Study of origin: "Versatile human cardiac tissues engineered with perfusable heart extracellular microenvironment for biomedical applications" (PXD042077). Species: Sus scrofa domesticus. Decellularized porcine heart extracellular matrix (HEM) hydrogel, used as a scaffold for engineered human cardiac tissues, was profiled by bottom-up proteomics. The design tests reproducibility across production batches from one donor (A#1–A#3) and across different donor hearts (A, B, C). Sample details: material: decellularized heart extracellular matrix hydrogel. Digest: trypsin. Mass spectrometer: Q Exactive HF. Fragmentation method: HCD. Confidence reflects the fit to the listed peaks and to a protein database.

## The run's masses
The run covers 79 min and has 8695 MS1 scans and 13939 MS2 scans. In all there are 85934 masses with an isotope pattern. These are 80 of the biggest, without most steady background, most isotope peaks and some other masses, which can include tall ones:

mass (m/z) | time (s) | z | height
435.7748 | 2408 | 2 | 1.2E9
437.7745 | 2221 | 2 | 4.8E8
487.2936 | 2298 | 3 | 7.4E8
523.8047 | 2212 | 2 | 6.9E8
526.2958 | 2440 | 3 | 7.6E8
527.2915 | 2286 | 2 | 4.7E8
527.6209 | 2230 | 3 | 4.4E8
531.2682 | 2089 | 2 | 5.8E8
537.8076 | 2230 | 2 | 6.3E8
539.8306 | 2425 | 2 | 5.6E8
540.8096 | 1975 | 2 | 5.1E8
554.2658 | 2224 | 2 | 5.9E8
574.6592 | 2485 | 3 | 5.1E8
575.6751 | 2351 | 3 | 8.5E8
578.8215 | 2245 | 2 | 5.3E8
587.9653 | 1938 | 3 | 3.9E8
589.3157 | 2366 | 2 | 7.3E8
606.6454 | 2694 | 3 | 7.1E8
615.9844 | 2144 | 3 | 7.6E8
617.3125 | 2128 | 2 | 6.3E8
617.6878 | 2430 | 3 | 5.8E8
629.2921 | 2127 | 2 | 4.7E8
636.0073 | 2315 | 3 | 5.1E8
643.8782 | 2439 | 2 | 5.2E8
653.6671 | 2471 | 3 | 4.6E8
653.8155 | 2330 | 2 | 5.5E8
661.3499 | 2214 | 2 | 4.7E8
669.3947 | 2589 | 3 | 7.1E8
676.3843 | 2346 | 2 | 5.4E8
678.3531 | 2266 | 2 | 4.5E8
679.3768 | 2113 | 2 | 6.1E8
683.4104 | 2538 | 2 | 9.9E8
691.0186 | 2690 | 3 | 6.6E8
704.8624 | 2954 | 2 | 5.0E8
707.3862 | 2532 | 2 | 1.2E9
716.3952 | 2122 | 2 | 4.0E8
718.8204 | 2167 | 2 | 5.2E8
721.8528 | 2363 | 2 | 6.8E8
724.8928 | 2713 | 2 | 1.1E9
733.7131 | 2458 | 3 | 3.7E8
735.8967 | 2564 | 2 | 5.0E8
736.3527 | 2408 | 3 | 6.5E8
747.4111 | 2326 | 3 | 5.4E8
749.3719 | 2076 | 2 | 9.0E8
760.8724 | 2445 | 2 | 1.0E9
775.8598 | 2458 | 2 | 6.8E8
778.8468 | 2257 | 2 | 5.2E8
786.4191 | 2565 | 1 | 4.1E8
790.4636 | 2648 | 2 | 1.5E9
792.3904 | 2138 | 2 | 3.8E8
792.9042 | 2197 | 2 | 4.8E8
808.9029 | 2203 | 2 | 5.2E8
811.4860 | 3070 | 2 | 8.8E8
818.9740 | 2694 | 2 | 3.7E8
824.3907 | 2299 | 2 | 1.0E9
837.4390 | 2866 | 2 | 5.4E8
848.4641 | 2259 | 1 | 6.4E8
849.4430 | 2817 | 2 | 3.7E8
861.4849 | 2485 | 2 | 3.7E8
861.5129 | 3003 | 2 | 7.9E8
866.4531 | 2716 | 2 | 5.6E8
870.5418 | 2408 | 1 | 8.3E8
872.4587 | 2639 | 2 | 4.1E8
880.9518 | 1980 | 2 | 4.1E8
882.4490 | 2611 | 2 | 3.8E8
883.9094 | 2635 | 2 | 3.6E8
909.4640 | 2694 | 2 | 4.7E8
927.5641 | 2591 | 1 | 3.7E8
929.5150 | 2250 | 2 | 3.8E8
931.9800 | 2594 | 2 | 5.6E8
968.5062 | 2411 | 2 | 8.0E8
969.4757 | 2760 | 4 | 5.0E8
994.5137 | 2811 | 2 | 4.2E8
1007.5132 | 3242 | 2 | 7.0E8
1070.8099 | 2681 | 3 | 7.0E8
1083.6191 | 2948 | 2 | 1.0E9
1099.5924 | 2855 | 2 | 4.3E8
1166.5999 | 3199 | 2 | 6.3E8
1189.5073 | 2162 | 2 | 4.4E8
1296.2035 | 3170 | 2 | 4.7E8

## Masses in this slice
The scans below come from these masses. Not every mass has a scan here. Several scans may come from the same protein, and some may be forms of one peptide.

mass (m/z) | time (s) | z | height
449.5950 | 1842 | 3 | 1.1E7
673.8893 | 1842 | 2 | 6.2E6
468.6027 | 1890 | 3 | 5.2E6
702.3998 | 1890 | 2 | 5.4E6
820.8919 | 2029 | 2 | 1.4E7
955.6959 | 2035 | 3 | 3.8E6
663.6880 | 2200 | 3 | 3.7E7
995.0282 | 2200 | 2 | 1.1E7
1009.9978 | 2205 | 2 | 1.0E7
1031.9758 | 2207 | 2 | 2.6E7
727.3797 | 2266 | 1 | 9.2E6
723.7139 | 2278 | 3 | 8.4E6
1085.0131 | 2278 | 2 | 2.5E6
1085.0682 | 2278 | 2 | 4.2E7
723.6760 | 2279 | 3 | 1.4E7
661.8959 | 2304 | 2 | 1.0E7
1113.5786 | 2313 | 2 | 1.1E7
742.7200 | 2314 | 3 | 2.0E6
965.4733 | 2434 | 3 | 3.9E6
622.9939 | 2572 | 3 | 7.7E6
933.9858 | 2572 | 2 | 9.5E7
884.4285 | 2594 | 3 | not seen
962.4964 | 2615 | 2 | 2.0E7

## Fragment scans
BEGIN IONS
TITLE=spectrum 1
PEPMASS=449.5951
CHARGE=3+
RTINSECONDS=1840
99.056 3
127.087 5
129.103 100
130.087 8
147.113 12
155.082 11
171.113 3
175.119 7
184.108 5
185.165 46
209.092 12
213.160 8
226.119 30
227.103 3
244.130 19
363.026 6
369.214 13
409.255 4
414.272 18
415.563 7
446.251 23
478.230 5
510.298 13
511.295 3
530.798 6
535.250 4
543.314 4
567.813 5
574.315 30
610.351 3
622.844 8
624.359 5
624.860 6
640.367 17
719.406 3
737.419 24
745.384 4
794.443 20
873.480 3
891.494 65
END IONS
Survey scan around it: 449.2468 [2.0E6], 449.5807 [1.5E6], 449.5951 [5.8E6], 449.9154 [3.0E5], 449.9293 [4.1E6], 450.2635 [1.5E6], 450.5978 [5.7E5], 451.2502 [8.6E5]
Identified fragments: 127.087 [int. PG-CO], 129.103 [y1-H2O], 130.087 [y1-NH3], 147.113 [y1], 155.082 [int. PG], 185.165 [a2], 209.092 [int. PE-H2O], 213.160 [b2], 227.103 [int. PE], 244.130 [int. DK], 369.214 [y7++], 414.272 [y4], 446.251 [y9++], 478.230 [int. PGPPE], 510.298 [y10++], 535.250 [int. PGPPEG], 543.314 [y5], 567.813 [y11++], 610.351 [b6], 624.359 [y12++], 624.860 [y12++ 13C], 640.367 [y6], 719.406 [y7-H2O], 737.419 [y7], 794.443 [y8], 873.480 [y9-H2O], 891.494 [y9]
ID: VLDKPGPPEGPLK (confidence 99%)
From: Titin (A0A8D0P1X1)

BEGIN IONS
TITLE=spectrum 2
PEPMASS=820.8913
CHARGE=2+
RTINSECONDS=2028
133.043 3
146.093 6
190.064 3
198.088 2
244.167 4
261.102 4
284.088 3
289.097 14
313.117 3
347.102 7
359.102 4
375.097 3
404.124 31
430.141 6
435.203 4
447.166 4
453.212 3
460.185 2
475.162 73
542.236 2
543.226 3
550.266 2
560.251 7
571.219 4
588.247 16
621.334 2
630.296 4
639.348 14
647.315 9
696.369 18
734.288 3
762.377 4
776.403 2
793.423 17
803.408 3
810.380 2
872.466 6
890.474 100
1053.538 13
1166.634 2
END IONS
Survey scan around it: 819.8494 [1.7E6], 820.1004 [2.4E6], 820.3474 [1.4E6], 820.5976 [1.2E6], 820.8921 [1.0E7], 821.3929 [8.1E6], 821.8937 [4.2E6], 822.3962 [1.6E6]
Identified fragments: 133.043 [imm C(cam)], 244.167 [y2], 261.102 [a2], 289.097 [b2], 347.102 [int. C(+57.02)DA], 404.124 [b3], 447.166 [a4], 460.185 [int. C(+57.02)DAL], 475.162 [b4], 550.266 [int. PGPPSN], 560.251 [a5], 588.247 [b5], 621.334 [y6-H2O], 639.348 [y6], 696.369 [y7], 793.423 [y8], 872.466 [y9-H2O], 890.474 [y9], 1053.538 [y10]
ID: (+57.02)-AC(+57.02)DALYPPGPPSNPK (confidence 90%)
From: Titin (A0A8D0P1X1)

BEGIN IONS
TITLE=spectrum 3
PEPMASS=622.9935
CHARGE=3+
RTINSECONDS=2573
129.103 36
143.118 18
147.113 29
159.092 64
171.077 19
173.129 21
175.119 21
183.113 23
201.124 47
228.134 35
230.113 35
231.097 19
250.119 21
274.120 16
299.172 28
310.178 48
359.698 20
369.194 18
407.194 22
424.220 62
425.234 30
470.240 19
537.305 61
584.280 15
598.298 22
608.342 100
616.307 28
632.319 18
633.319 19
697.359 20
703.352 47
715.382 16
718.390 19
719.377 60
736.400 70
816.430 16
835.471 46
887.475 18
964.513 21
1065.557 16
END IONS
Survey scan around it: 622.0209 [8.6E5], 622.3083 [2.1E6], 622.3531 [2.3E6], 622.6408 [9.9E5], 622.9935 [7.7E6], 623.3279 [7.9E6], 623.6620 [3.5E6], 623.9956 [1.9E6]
Identified fragments: 129.103 [y1-H2O], 147.113 [y1], 159.092 [imm W], 173.129 [a2], 183.113 [b2-H2O], 201.124 [b2], 228.134 [int. QV], 230.113 [int. TQ], 231.097 [int. TE], 274.120 [int. SW], 299.172 [int. VQA], 310.178 [y2], 369.194 [b3-H2O], 407.194 [y3-NH3], 424.220 [y3], 470.240 [b4-H2O], 537.305 [y4], 598.298 [b5-H2O], 608.342 [y5], 616.307 [b5], 715.382 [b6], 719.377 [y6-NH3], 736.400 [y6], 835.471 [y7], 964.513 [y8], 1065.557 [y9]
ID: LSWTQVSTEVQALNYK (confidence 99%)
From: Titin (A0A8D0P1X1)

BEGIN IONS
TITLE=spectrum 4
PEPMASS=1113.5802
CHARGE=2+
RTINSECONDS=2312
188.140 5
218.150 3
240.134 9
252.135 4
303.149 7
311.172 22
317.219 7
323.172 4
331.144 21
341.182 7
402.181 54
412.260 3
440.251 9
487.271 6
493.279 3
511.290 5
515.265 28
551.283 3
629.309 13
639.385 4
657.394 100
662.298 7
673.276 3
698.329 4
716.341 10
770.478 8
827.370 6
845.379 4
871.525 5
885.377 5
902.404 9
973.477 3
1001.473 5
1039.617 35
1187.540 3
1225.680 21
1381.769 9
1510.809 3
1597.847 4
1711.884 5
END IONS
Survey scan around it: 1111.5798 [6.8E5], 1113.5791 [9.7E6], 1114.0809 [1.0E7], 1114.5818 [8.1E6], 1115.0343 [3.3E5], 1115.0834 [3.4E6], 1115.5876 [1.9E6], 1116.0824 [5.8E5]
Identified fragments: 218.150 [y2], 303.149 [a2], 317.219 [y3], 331.144 [b2], 341.182 [int. PGSV], 402.181 [b3], 440.251 [int. PGSVV], 487.271 [a4], 511.290 [int. PGSVVA], 515.265 [b4], 629.309 [b5], 639.385 [y7-H2O], 657.394 [y7], 698.329 [b6-H2O], 716.341 [b6], 770.478 [y8], 827.370 [b7-H2O], 845.379 [b7], 871.525 [y9], 885.377 [b8-NH3], 902.404 [b8], 973.477 [a9], 1001.473 [b9], 1039.617 [y11], 1187.540 [b11], 1225.680 [y13], 1381.769 [y15], 1510.809 [y16], 1597.847 [y17], 1711.884 [y18]
ID: (+57.02)-IC(+57.02)AINSEGVGEPATIPGSVVAK (confidence 90%)
From: Titin (A0A8D0P1X1)

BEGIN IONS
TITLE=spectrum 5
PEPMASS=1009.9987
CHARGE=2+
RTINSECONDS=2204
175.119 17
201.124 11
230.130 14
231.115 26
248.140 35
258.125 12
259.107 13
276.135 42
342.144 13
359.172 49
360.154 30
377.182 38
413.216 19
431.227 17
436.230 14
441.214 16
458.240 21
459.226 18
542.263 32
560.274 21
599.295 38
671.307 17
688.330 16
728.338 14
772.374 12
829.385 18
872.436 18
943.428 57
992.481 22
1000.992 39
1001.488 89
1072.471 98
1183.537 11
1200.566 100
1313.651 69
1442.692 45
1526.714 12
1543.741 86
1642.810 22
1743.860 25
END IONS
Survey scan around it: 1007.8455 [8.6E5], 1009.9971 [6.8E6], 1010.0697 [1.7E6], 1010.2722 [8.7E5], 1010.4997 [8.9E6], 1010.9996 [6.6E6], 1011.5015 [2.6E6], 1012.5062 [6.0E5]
Identified fragments: 175.119 [y1], 201.124 [int. TV], 248.140 [a2], 258.125 [b2-H2O], 259.107 [b2-NH3], 276.135 [b2], 359.172 [b3-H2O], 360.154 [b3-NH3], 377.182 [b3], 436.230 [y3], 458.240 [b4-H2O], 459.226 [b4-NH3], 560.274 [b5-NH3], 599.295 [y4], 688.330 [b6-H2O], 728.338 [y5], 772.374 [y12++], 829.385 [y6], 872.436 [y14++], 943.428 [y7], 1000.992 [prec-H2O++], 1001.488 [prec-NH3++], 1072.471 [y8], 1183.537 [y9-NH3], 1200.566 [y9], 1313.651 [y10], 1442.692 [y11], 1526.714 [y12-NH3], 1543.741 [y12], 1642.810 [y13], 1743.860 [y14]
ID: QFTVTELKENTEYNFR (confidence 99%)
From: Titin (A0A8D0P1X1)

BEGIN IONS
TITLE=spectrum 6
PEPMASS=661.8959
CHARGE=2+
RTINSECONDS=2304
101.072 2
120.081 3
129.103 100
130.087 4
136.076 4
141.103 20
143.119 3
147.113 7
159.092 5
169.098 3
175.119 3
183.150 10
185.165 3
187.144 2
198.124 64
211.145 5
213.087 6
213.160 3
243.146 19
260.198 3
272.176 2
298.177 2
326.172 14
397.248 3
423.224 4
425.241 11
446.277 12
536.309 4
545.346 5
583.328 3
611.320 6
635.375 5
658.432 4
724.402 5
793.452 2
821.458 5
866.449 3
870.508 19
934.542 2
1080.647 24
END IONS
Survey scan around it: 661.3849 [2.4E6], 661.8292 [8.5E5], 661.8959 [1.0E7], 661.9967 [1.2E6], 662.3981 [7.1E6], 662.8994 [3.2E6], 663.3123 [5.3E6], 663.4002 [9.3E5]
Identified fragments: 129.103 [y1-H2O], 130.087 [y1-NH3], 147.113 [y1], 159.092 [imm W], 243.146 [b2], 260.198 [y2], 326.172 [int. IPD], 423.224 [int. PIPD], 425.241 [int. PDIV], 446.277 [y3], 536.309 [int. PIPDI], 545.346 [y4], 611.320 [int. PDIVW], 635.375 [int. PIPDIV], 658.432 [y5], 724.402 [int. PDIVWL], 870.508 [y7], 1080.647 [y9]
ID: (+57.02)-GKPIPDIVWLK (confidence 70%); else another sequence or form (confidence 30%)
From: Titin (A0A8D0P1X1), if the peptide is right

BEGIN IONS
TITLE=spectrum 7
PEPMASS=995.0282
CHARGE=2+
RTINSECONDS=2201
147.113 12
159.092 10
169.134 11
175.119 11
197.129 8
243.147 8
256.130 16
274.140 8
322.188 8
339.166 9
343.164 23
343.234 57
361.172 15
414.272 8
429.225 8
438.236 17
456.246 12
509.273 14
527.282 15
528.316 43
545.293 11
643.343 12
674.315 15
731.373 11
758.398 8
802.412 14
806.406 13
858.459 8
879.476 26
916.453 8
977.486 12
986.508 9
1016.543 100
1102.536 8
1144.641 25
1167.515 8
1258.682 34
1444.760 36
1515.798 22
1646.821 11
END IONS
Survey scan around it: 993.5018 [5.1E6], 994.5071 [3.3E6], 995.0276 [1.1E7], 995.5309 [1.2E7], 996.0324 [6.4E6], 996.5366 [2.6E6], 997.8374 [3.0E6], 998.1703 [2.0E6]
Identified fragments: 147.113 [y1], 159.092 [imm W], 169.134 [int. PV-CO], 197.129 [int. PV], 243.147 [int. NK], 256.130 [b3-H2O], 274.140 [b3], 343.164 [b4-H2O], 343.234 [y3], 361.172 [b4], 414.272 [y4], 429.225 [int. WNK], 456.246 [b5-H2O], 527.282 [b6-H2O], 528.316 [y6], 545.293 [b6], 643.343 [y7], 731.373 [b7], 758.398 [y14++], 806.406 [y8], 858.459 [y16++], 986.508 [prec-NH3++], 1016.543 [y10], 1144.641 [y11], 1258.682 [y12], 1444.760 [y13], 1515.798 [y14], 1646.821 [b16]
ID: SSVSLAWNKPIYDGGAPVK (confidence 99%)
From: Titin (A0A8D0P1X1)

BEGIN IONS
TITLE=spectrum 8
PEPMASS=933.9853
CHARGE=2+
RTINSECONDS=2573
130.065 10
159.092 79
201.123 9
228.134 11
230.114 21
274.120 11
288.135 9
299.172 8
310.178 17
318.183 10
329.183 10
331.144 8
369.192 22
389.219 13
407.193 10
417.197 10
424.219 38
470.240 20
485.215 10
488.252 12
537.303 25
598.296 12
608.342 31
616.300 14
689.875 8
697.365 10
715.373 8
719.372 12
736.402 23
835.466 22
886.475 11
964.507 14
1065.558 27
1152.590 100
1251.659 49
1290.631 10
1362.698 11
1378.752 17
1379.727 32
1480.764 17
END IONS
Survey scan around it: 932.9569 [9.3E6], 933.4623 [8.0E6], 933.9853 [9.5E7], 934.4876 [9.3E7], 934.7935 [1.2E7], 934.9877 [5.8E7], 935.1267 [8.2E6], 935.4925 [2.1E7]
The same neutral mass as scan 3, at another charge and at about the same time. Shared peaks include scan 3's y2, y3, y4, y5, y6, y7, y8 and y9.
Identified fragments: 159.092 [imm W], 201.123 [b2], 228.134 [int. QV], 230.114 [int. TQ], 274.120 [int. SW], 288.135 [int. WT], 299.172 [int. VQA], 310.178 [y2], 329.183 [int. TQV], 369.192 [b3-H2O], 407.193 [y3-NH3], 417.197 [int. VSTE], 424.219 [y3], 470.240 [b4-H2O], 488.252 [b4], 537.303 [y4], 598.296 [b5-H2O], 608.342 [y5], 697.365 [b6-H2O], 715.373 [b6], 719.372 [y6-NH3], 736.402 [y6], 835.466 [y7], 964.507 [y8], 1065.558 [y9], 1152.590 [y10], 1251.659 [y11], 1362.698 [y12-NH3], 1379.727 [y12], 1480.764 [y13]
ID: LSWTQVSTEVQALNYK (confidence 99%)
From: Titin (A0A8D0P1X1)

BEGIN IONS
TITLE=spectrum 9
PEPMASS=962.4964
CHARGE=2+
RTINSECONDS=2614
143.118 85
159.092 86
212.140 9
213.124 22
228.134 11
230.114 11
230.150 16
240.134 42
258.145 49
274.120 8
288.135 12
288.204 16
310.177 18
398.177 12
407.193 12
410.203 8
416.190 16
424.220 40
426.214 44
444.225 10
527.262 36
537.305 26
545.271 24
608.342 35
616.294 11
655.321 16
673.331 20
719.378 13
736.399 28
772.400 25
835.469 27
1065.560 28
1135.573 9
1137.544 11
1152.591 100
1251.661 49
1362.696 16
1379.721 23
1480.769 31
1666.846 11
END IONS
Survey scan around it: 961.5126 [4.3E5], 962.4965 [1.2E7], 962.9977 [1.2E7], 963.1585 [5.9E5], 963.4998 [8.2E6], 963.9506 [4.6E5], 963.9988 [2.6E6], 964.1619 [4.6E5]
Relative to scan 3, this peptide measures about 57.02 Da heavier. Shared peaks include scan 3's y2, y3, y4, y5, y6, y7 and y9. Moved by the same mass: scan 3's b2 to 258.145, b5 to 673.331, b6 to 772.400.
Identified fragments: 143.118 [a1], 159.092 [imm W], 228.134 [int. QV], 230.114 [int. TQ], 230.150 [a2], 240.134 [b2-H2O], 258.145 [b2], 274.120 [int. SW], 288.135 [int. WT], 310.177 [y2], 407.193 [y3-NH3], 416.190 [int. WTQ], 424.220 [y3], 426.214 [b3-H2O], 444.225 [b3], 527.262 [b4-H2O], 537.305 [y4], 545.271 [b4], 608.342 [y5], 655.321 [b5-H2O], 673.331 [b5], 719.378 [y6-NH3], 736.399 [y6], 772.400 [b6], 835.469 [y7], 1065.560 [y9], 1135.573 [y10-NH3], 1152.591 [y10], 1251.661 [y11], 1362.696 [y12-NH3], 1379.721 [y12], 1480.769 [y13], 1666.846 [y14]
ID: (+57.02)-LSWTQVSTEVQALNYK (confidence 70%); else another sequence or form (confidence 30%)
From: Titin (A0A8D0P1X1), if the peptide is right

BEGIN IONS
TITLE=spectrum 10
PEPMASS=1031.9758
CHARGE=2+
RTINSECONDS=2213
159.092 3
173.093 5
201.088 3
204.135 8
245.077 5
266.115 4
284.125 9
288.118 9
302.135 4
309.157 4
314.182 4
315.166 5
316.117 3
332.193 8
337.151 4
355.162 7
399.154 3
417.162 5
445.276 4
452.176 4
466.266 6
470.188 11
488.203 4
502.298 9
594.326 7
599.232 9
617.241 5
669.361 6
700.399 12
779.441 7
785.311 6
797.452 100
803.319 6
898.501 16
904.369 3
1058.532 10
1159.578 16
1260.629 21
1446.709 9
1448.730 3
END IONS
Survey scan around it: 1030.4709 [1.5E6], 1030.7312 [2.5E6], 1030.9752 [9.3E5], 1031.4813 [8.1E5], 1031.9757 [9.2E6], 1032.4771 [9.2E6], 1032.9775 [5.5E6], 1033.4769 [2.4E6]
Identified fragments: 159.092 [imm W], 173.093 [a2], 201.088 [b2], 204.135 [y2], 245.077 [int. DE], 284.125 [b3-H2O], 288.118 [int. TAD], 302.135 [b3], 314.182 [y3-H2O], 315.166 [y3-NH3], 316.117 [int. ADE], 332.193 [y3], 355.162 [b4-H2O], 417.162 [int. TADE], 445.276 [y4], 466.266 [int. PPTGL], 470.188 [b5-H2O], 488.203 [b5], 502.298 [y5], 594.326 [int. PPTGLQ], 599.232 [b6-H2O], 617.241 [b6], 700.399 [y7], 779.441 [y8-H2O], 785.311 [b7-H2O], 797.452 [y8], 803.319 [b7], 898.501 [y9], 904.369 [b8], 1058.532 [y10], 1159.578 [y11], 1260.629 [y12], 1446.709 [y13]
ID: EATADEWTTC(+57.02)TPPTGLQGK (confidence 99%)
From: Titin (A0A8D0P1X1)

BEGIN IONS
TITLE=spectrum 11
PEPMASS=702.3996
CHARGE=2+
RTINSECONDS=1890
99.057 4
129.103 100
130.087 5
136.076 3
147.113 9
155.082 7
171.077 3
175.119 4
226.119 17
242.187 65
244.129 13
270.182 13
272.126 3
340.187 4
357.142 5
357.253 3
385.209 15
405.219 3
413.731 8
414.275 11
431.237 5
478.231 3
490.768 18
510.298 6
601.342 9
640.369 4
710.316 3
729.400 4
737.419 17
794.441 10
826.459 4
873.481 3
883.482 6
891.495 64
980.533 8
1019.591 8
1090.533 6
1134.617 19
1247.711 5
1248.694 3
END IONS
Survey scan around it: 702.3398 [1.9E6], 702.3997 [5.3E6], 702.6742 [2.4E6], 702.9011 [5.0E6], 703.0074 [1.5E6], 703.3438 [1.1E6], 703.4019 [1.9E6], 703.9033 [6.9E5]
Against scan 1, the neutral mass is about 57.02 Da heavier. Recurring here: that scan's y1, y4, y6, y7, y8, y9 and y10++. Shifted by that mass: scan 1's b2 to 270.182.
Identified fragments: 129.103 [a1], 130.087 [y1-NH3], 147.113 [y1], 155.082 [int. PG], 242.187 [a2], 244.129 [int. DK], 270.182 [b2], 357.253 [y3], 385.209 [b3], 414.275 [y4], 478.231 [int. PGPPE], 510.298 [y10++], 640.369 [y6], 737.419 [y7], 794.441 [y8], 873.481 [y9-H2O], 891.495 [y9], 1019.591 [y10], 1134.617 [y11], 1247.711 [y12]
ID: (+57.02)-VLDKPGPPEGPLK (confidence 85%); else another sequence or form (confidence 15%)
From: Titin (A0A8D0P1X1)

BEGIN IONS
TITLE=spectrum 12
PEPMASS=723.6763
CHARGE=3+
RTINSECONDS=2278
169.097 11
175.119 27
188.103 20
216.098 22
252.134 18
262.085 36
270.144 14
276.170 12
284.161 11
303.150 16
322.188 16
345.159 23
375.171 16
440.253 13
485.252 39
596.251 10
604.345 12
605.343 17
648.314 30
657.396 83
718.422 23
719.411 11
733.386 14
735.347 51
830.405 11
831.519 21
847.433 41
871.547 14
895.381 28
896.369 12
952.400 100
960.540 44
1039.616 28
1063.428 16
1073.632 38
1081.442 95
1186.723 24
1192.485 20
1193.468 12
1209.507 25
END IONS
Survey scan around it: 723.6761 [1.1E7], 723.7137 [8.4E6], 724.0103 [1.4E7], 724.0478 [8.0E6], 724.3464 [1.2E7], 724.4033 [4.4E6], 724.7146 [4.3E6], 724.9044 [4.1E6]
Identified fragments: 175.119 [y1], 188.103 [a2], 216.098 [b2], 276.170 [int. FK], 322.188 [y2], 345.159 [b3-H2O], 485.252 [y3], 596.251 [y9-H2O++], 604.345 [b5], 648.314 [y4], 733.386 [b6], 735.347 [y5], 830.405 [b7-NH3], 847.433 [b7], 895.381 [y6], 952.400 [y7], 1063.428 [y8-H2O], 1081.442 [y8], 1192.485 [y9-NH3], 1209.507 [y9]
ID: NTFKIENLQEGC(+57.02)SYYFR (confidence 99%)
From: Titin (A0A8D0P1X1)
Likely also present: TC(+57.02)ILEILNSTKR (2+), giving 262.085 [b2], 375.171 [b3], 718.422 [y6], 1073.632 [y9], 1186.723 [y10]

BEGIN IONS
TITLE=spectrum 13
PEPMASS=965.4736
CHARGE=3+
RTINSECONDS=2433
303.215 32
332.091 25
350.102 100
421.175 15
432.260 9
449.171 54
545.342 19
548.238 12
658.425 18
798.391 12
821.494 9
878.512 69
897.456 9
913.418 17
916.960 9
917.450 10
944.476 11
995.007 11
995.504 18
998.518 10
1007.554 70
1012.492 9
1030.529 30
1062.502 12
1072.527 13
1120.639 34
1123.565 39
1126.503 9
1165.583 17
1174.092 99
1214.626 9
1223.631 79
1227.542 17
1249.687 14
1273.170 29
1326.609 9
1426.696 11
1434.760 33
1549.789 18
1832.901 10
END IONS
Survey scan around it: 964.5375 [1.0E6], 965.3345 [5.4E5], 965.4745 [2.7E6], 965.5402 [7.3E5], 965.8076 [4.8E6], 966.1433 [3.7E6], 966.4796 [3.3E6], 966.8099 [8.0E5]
Identified fragments: 303.215 [y2], 332.091 [b3-H2O], 350.102 [b3], 421.175 [a4], 432.260 [y3], 449.171 [b4], 545.342 [y4], 548.238 [b5], 658.425 [y5], 821.494 [y6], 878.512 [y7], 916.960 [y17++], 995.007 [y18++], 995.504 [y18++ 13C], 1007.554 [y8], 1030.529 [y19++], 1062.502 [b9], 1120.639 [y9], 1123.565 [y20++], 1165.583 [y21-NH3++], 1174.092 [y21++], 1214.626 [y22-H2O++], 1223.631 [y22++], 1249.687 [y10], 1273.170 [y23++], 1434.760 [y13], 1549.789 [y14], 1832.901 [y17]
ID: DSM(+15.99)VVTWARPADDGGAEIEGYILEKR (confidence 99%)
From: Titin (A0A8D0P1X1)

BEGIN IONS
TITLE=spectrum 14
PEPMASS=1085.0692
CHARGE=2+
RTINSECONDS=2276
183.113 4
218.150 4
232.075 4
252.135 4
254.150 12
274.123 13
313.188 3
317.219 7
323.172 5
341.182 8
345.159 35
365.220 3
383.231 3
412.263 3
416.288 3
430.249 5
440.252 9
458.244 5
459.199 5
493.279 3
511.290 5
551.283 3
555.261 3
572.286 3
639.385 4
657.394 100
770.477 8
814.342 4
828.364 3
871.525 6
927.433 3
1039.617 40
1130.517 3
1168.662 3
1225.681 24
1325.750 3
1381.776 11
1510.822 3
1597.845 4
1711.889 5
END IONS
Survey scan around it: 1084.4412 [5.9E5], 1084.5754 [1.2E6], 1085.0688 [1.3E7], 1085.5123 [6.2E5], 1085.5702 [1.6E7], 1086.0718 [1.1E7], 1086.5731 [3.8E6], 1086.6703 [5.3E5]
Compared with scan 4, this peptide measures about 57.02 Da lighter. Recurring here: scan 4's y8, y9, y11, y13, y15, y16, y17 and y18. Moved by the same mass: that scan's b2 to 274.123, b3 to 345.159, b4 to 458.244, b5 to 572.286, b11 to 1130.517.
Identified fragments: 218.150 [y2], 232.075 [int. C(+57.02)A], 274.123 [b2], 317.219 [y3], 341.182 [int. PGSV], 345.159 [b3], 383.231 [int. PATI], 416.288 [y4], 430.249 [a4], 440.252 [int. PGSVV], 458.244 [b4], 511.290 [int. PGSVVA], 555.261 [b5-NH3], 572.286 [b5], 639.385 [y7-H2O], 657.394 [y7], 770.477 [y8], 828.364 [b8-NH3], 871.525 [y9], 927.433 [b9-NH3], 1039.617 [y11], 1130.517 [b11], 1168.662 [y12], 1225.681 [y13], 1381.776 [y15], 1510.822 [y16], 1597.845 [y17], 1711.889 [y18]
ID: IC(+57.02)AINSEGVGEPATIPGSVVAK (confidence 99%)
From: Titin (A0A8D0P1X1)

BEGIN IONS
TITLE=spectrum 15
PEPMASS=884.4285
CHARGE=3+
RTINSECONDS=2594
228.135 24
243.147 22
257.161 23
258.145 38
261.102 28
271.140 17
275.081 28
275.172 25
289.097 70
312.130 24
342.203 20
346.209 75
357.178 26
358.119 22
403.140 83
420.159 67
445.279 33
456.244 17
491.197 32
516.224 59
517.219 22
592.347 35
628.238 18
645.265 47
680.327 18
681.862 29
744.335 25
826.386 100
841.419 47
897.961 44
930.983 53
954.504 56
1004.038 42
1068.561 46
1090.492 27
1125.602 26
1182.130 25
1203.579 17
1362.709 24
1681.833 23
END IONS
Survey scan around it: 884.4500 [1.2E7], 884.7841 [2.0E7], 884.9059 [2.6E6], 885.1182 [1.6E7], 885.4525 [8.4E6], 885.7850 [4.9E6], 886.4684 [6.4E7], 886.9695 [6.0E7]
Identified fragments: 243.147 [y4-NH3++], 258.145 [y2-H2O], 420.159 [b3], 491.197 [b4], 930.983 [y17++]
ID: C(+39.99)YLAWNPPLHDGGANISHYIIEK (confidence 40%); else another sequence or form (confidence 60%)
From: Titin (A0A8D0P1X1), if the peptide is right

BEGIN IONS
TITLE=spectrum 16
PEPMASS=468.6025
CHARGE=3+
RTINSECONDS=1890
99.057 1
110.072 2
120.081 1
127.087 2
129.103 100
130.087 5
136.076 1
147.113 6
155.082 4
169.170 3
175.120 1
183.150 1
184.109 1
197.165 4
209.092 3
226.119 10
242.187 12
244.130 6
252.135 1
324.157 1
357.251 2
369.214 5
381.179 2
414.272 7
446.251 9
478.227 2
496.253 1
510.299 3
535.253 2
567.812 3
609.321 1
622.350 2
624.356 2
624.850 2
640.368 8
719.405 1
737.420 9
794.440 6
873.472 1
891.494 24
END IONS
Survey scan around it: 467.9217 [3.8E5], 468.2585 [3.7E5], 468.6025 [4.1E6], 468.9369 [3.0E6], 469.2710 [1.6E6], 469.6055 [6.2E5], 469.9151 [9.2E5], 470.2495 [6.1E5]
The same neutral mass as scan 11, in a different charge state and at about the same time. Shared peaks include that scan's y1, y3, y4, y6, y7, y8, y9 and y10++.
Identified fragments: 127.087 [int. PG-CO], 129.103 [a1], 130.087 [y1-NH3], 147.113 [y1], 155.082 [int. PG], 242.187 [a2], 244.130 [int. DK], 252.135 [int. PGP], 324.157 [int. PPE], 357.251 [y3], 369.214 [y7++], 381.179 [int. GPPE], 414.272 [y4], 446.251 [y9++], 478.227 [int. PGPPE], 510.299 [y10++], 535.253 [int. PGPPEG], 567.812 [y11++], 624.356 [y12++], 640.368 [y6], 719.405 [y7-H2O], 737.420 [y7], 794.440 [y8], 891.494 [y9]
ID: (+57.02)-VLDKPGPPEGPLK (confidence 90%)
From: Titin (A0A8D0P1X1)

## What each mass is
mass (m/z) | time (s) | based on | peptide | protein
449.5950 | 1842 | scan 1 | VLDKPGPPEGPLK | Titin (A0A8D0P1X1)
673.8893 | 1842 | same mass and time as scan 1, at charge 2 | VLDKPGPPEGPLK | Titin (A0A8D0P1X1)
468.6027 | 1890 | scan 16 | (+57.02)-VLDKPGPPEGPLK | Titin (A0A8D0P1X1)
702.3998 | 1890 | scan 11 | (+57.02)-VLDKPGPPEGPLK | Titin (A0A8D0P1X1)
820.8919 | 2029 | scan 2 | (+57.02)-AC(+57.02)DALYPPGPPSNPK | Titin (A0A8D0P1X1)
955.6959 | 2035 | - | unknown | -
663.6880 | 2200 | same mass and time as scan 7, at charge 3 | SSVSLAWNKPIYDGGAPVK | Titin (A0A8D0P1X1)
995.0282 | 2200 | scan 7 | SSVSLAWNKPIYDGGAPVK | Titin (A0A8D0P1X1)
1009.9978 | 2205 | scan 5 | QFTVTELKENTEYNFR | Titin (A0A8D0P1X1)
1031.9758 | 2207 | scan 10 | EATADEWTTC(+57.02)TPPTGLQGK | Titin (A0A8D0P1X1)
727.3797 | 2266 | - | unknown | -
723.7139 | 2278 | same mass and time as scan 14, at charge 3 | IC(+57.02)AINSEGVGEPATIPGSVVAK | Titin (A0A8D0P1X1)
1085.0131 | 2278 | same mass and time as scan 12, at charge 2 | NTFKIENLQEGC(+57.02)SYYFR | Titin (A0A8D0P1X1)
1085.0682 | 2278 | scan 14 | IC(+57.02)AINSEGVGEPATIPGSVVAK | Titin (A0A8D0P1X1)
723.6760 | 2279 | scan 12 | NTFKIENLQEGC(+57.02)SYYFR | Titin (A0A8D0P1X1)
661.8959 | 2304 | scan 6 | (+57.02)-GKPIPDIVWLK (uncertain) | Titin (A0A8D0P1X1), if the peptide is right
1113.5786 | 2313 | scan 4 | (+57.02)-IC(+57.02)AINSEGVGEPATIPGSVVAK | Titin (A0A8D0P1X1)
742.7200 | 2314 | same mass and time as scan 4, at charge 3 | (+57.02)-IC(+57.02)AINSEGVGEPATIPGSVVAK | Titin (A0A8D0P1X1)
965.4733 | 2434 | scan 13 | DSM(+15.99)VVTWARPADDGGAEIEGYILEKR | Titin (A0A8D0P1X1)
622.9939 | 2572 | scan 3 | LSWTQVSTEVQALNYK | Titin (A0A8D0P1X1)
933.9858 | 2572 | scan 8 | LSWTQVSTEVQALNYK | Titin (A0A8D0P1X1)
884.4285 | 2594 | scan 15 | C(+39.99)YLAWNPPLHDGGANISHYIIEK (only a guess) | Titin (A0A8D0P1X1), if the peptide is right
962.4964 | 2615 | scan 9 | (+57.02)-LSWTQVSTEVQALNYK (uncertain) | Titin (A0A8D0P1X1), if the peptide is right

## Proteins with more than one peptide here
- Scans 1, 2, 3, 4, 5, 7, 8, 10, 11, 12, 13, 14 and 16: 9 peptides of Titin (A0A8D0P1X1). These scans cover residues 18406-18418, 18455-18470, 18524-18549, 18604-18618, 18625-18643, 18651-18707 and 18863-18879 of its 27034 residues. Scans 6, 9 and 15 may belong here too.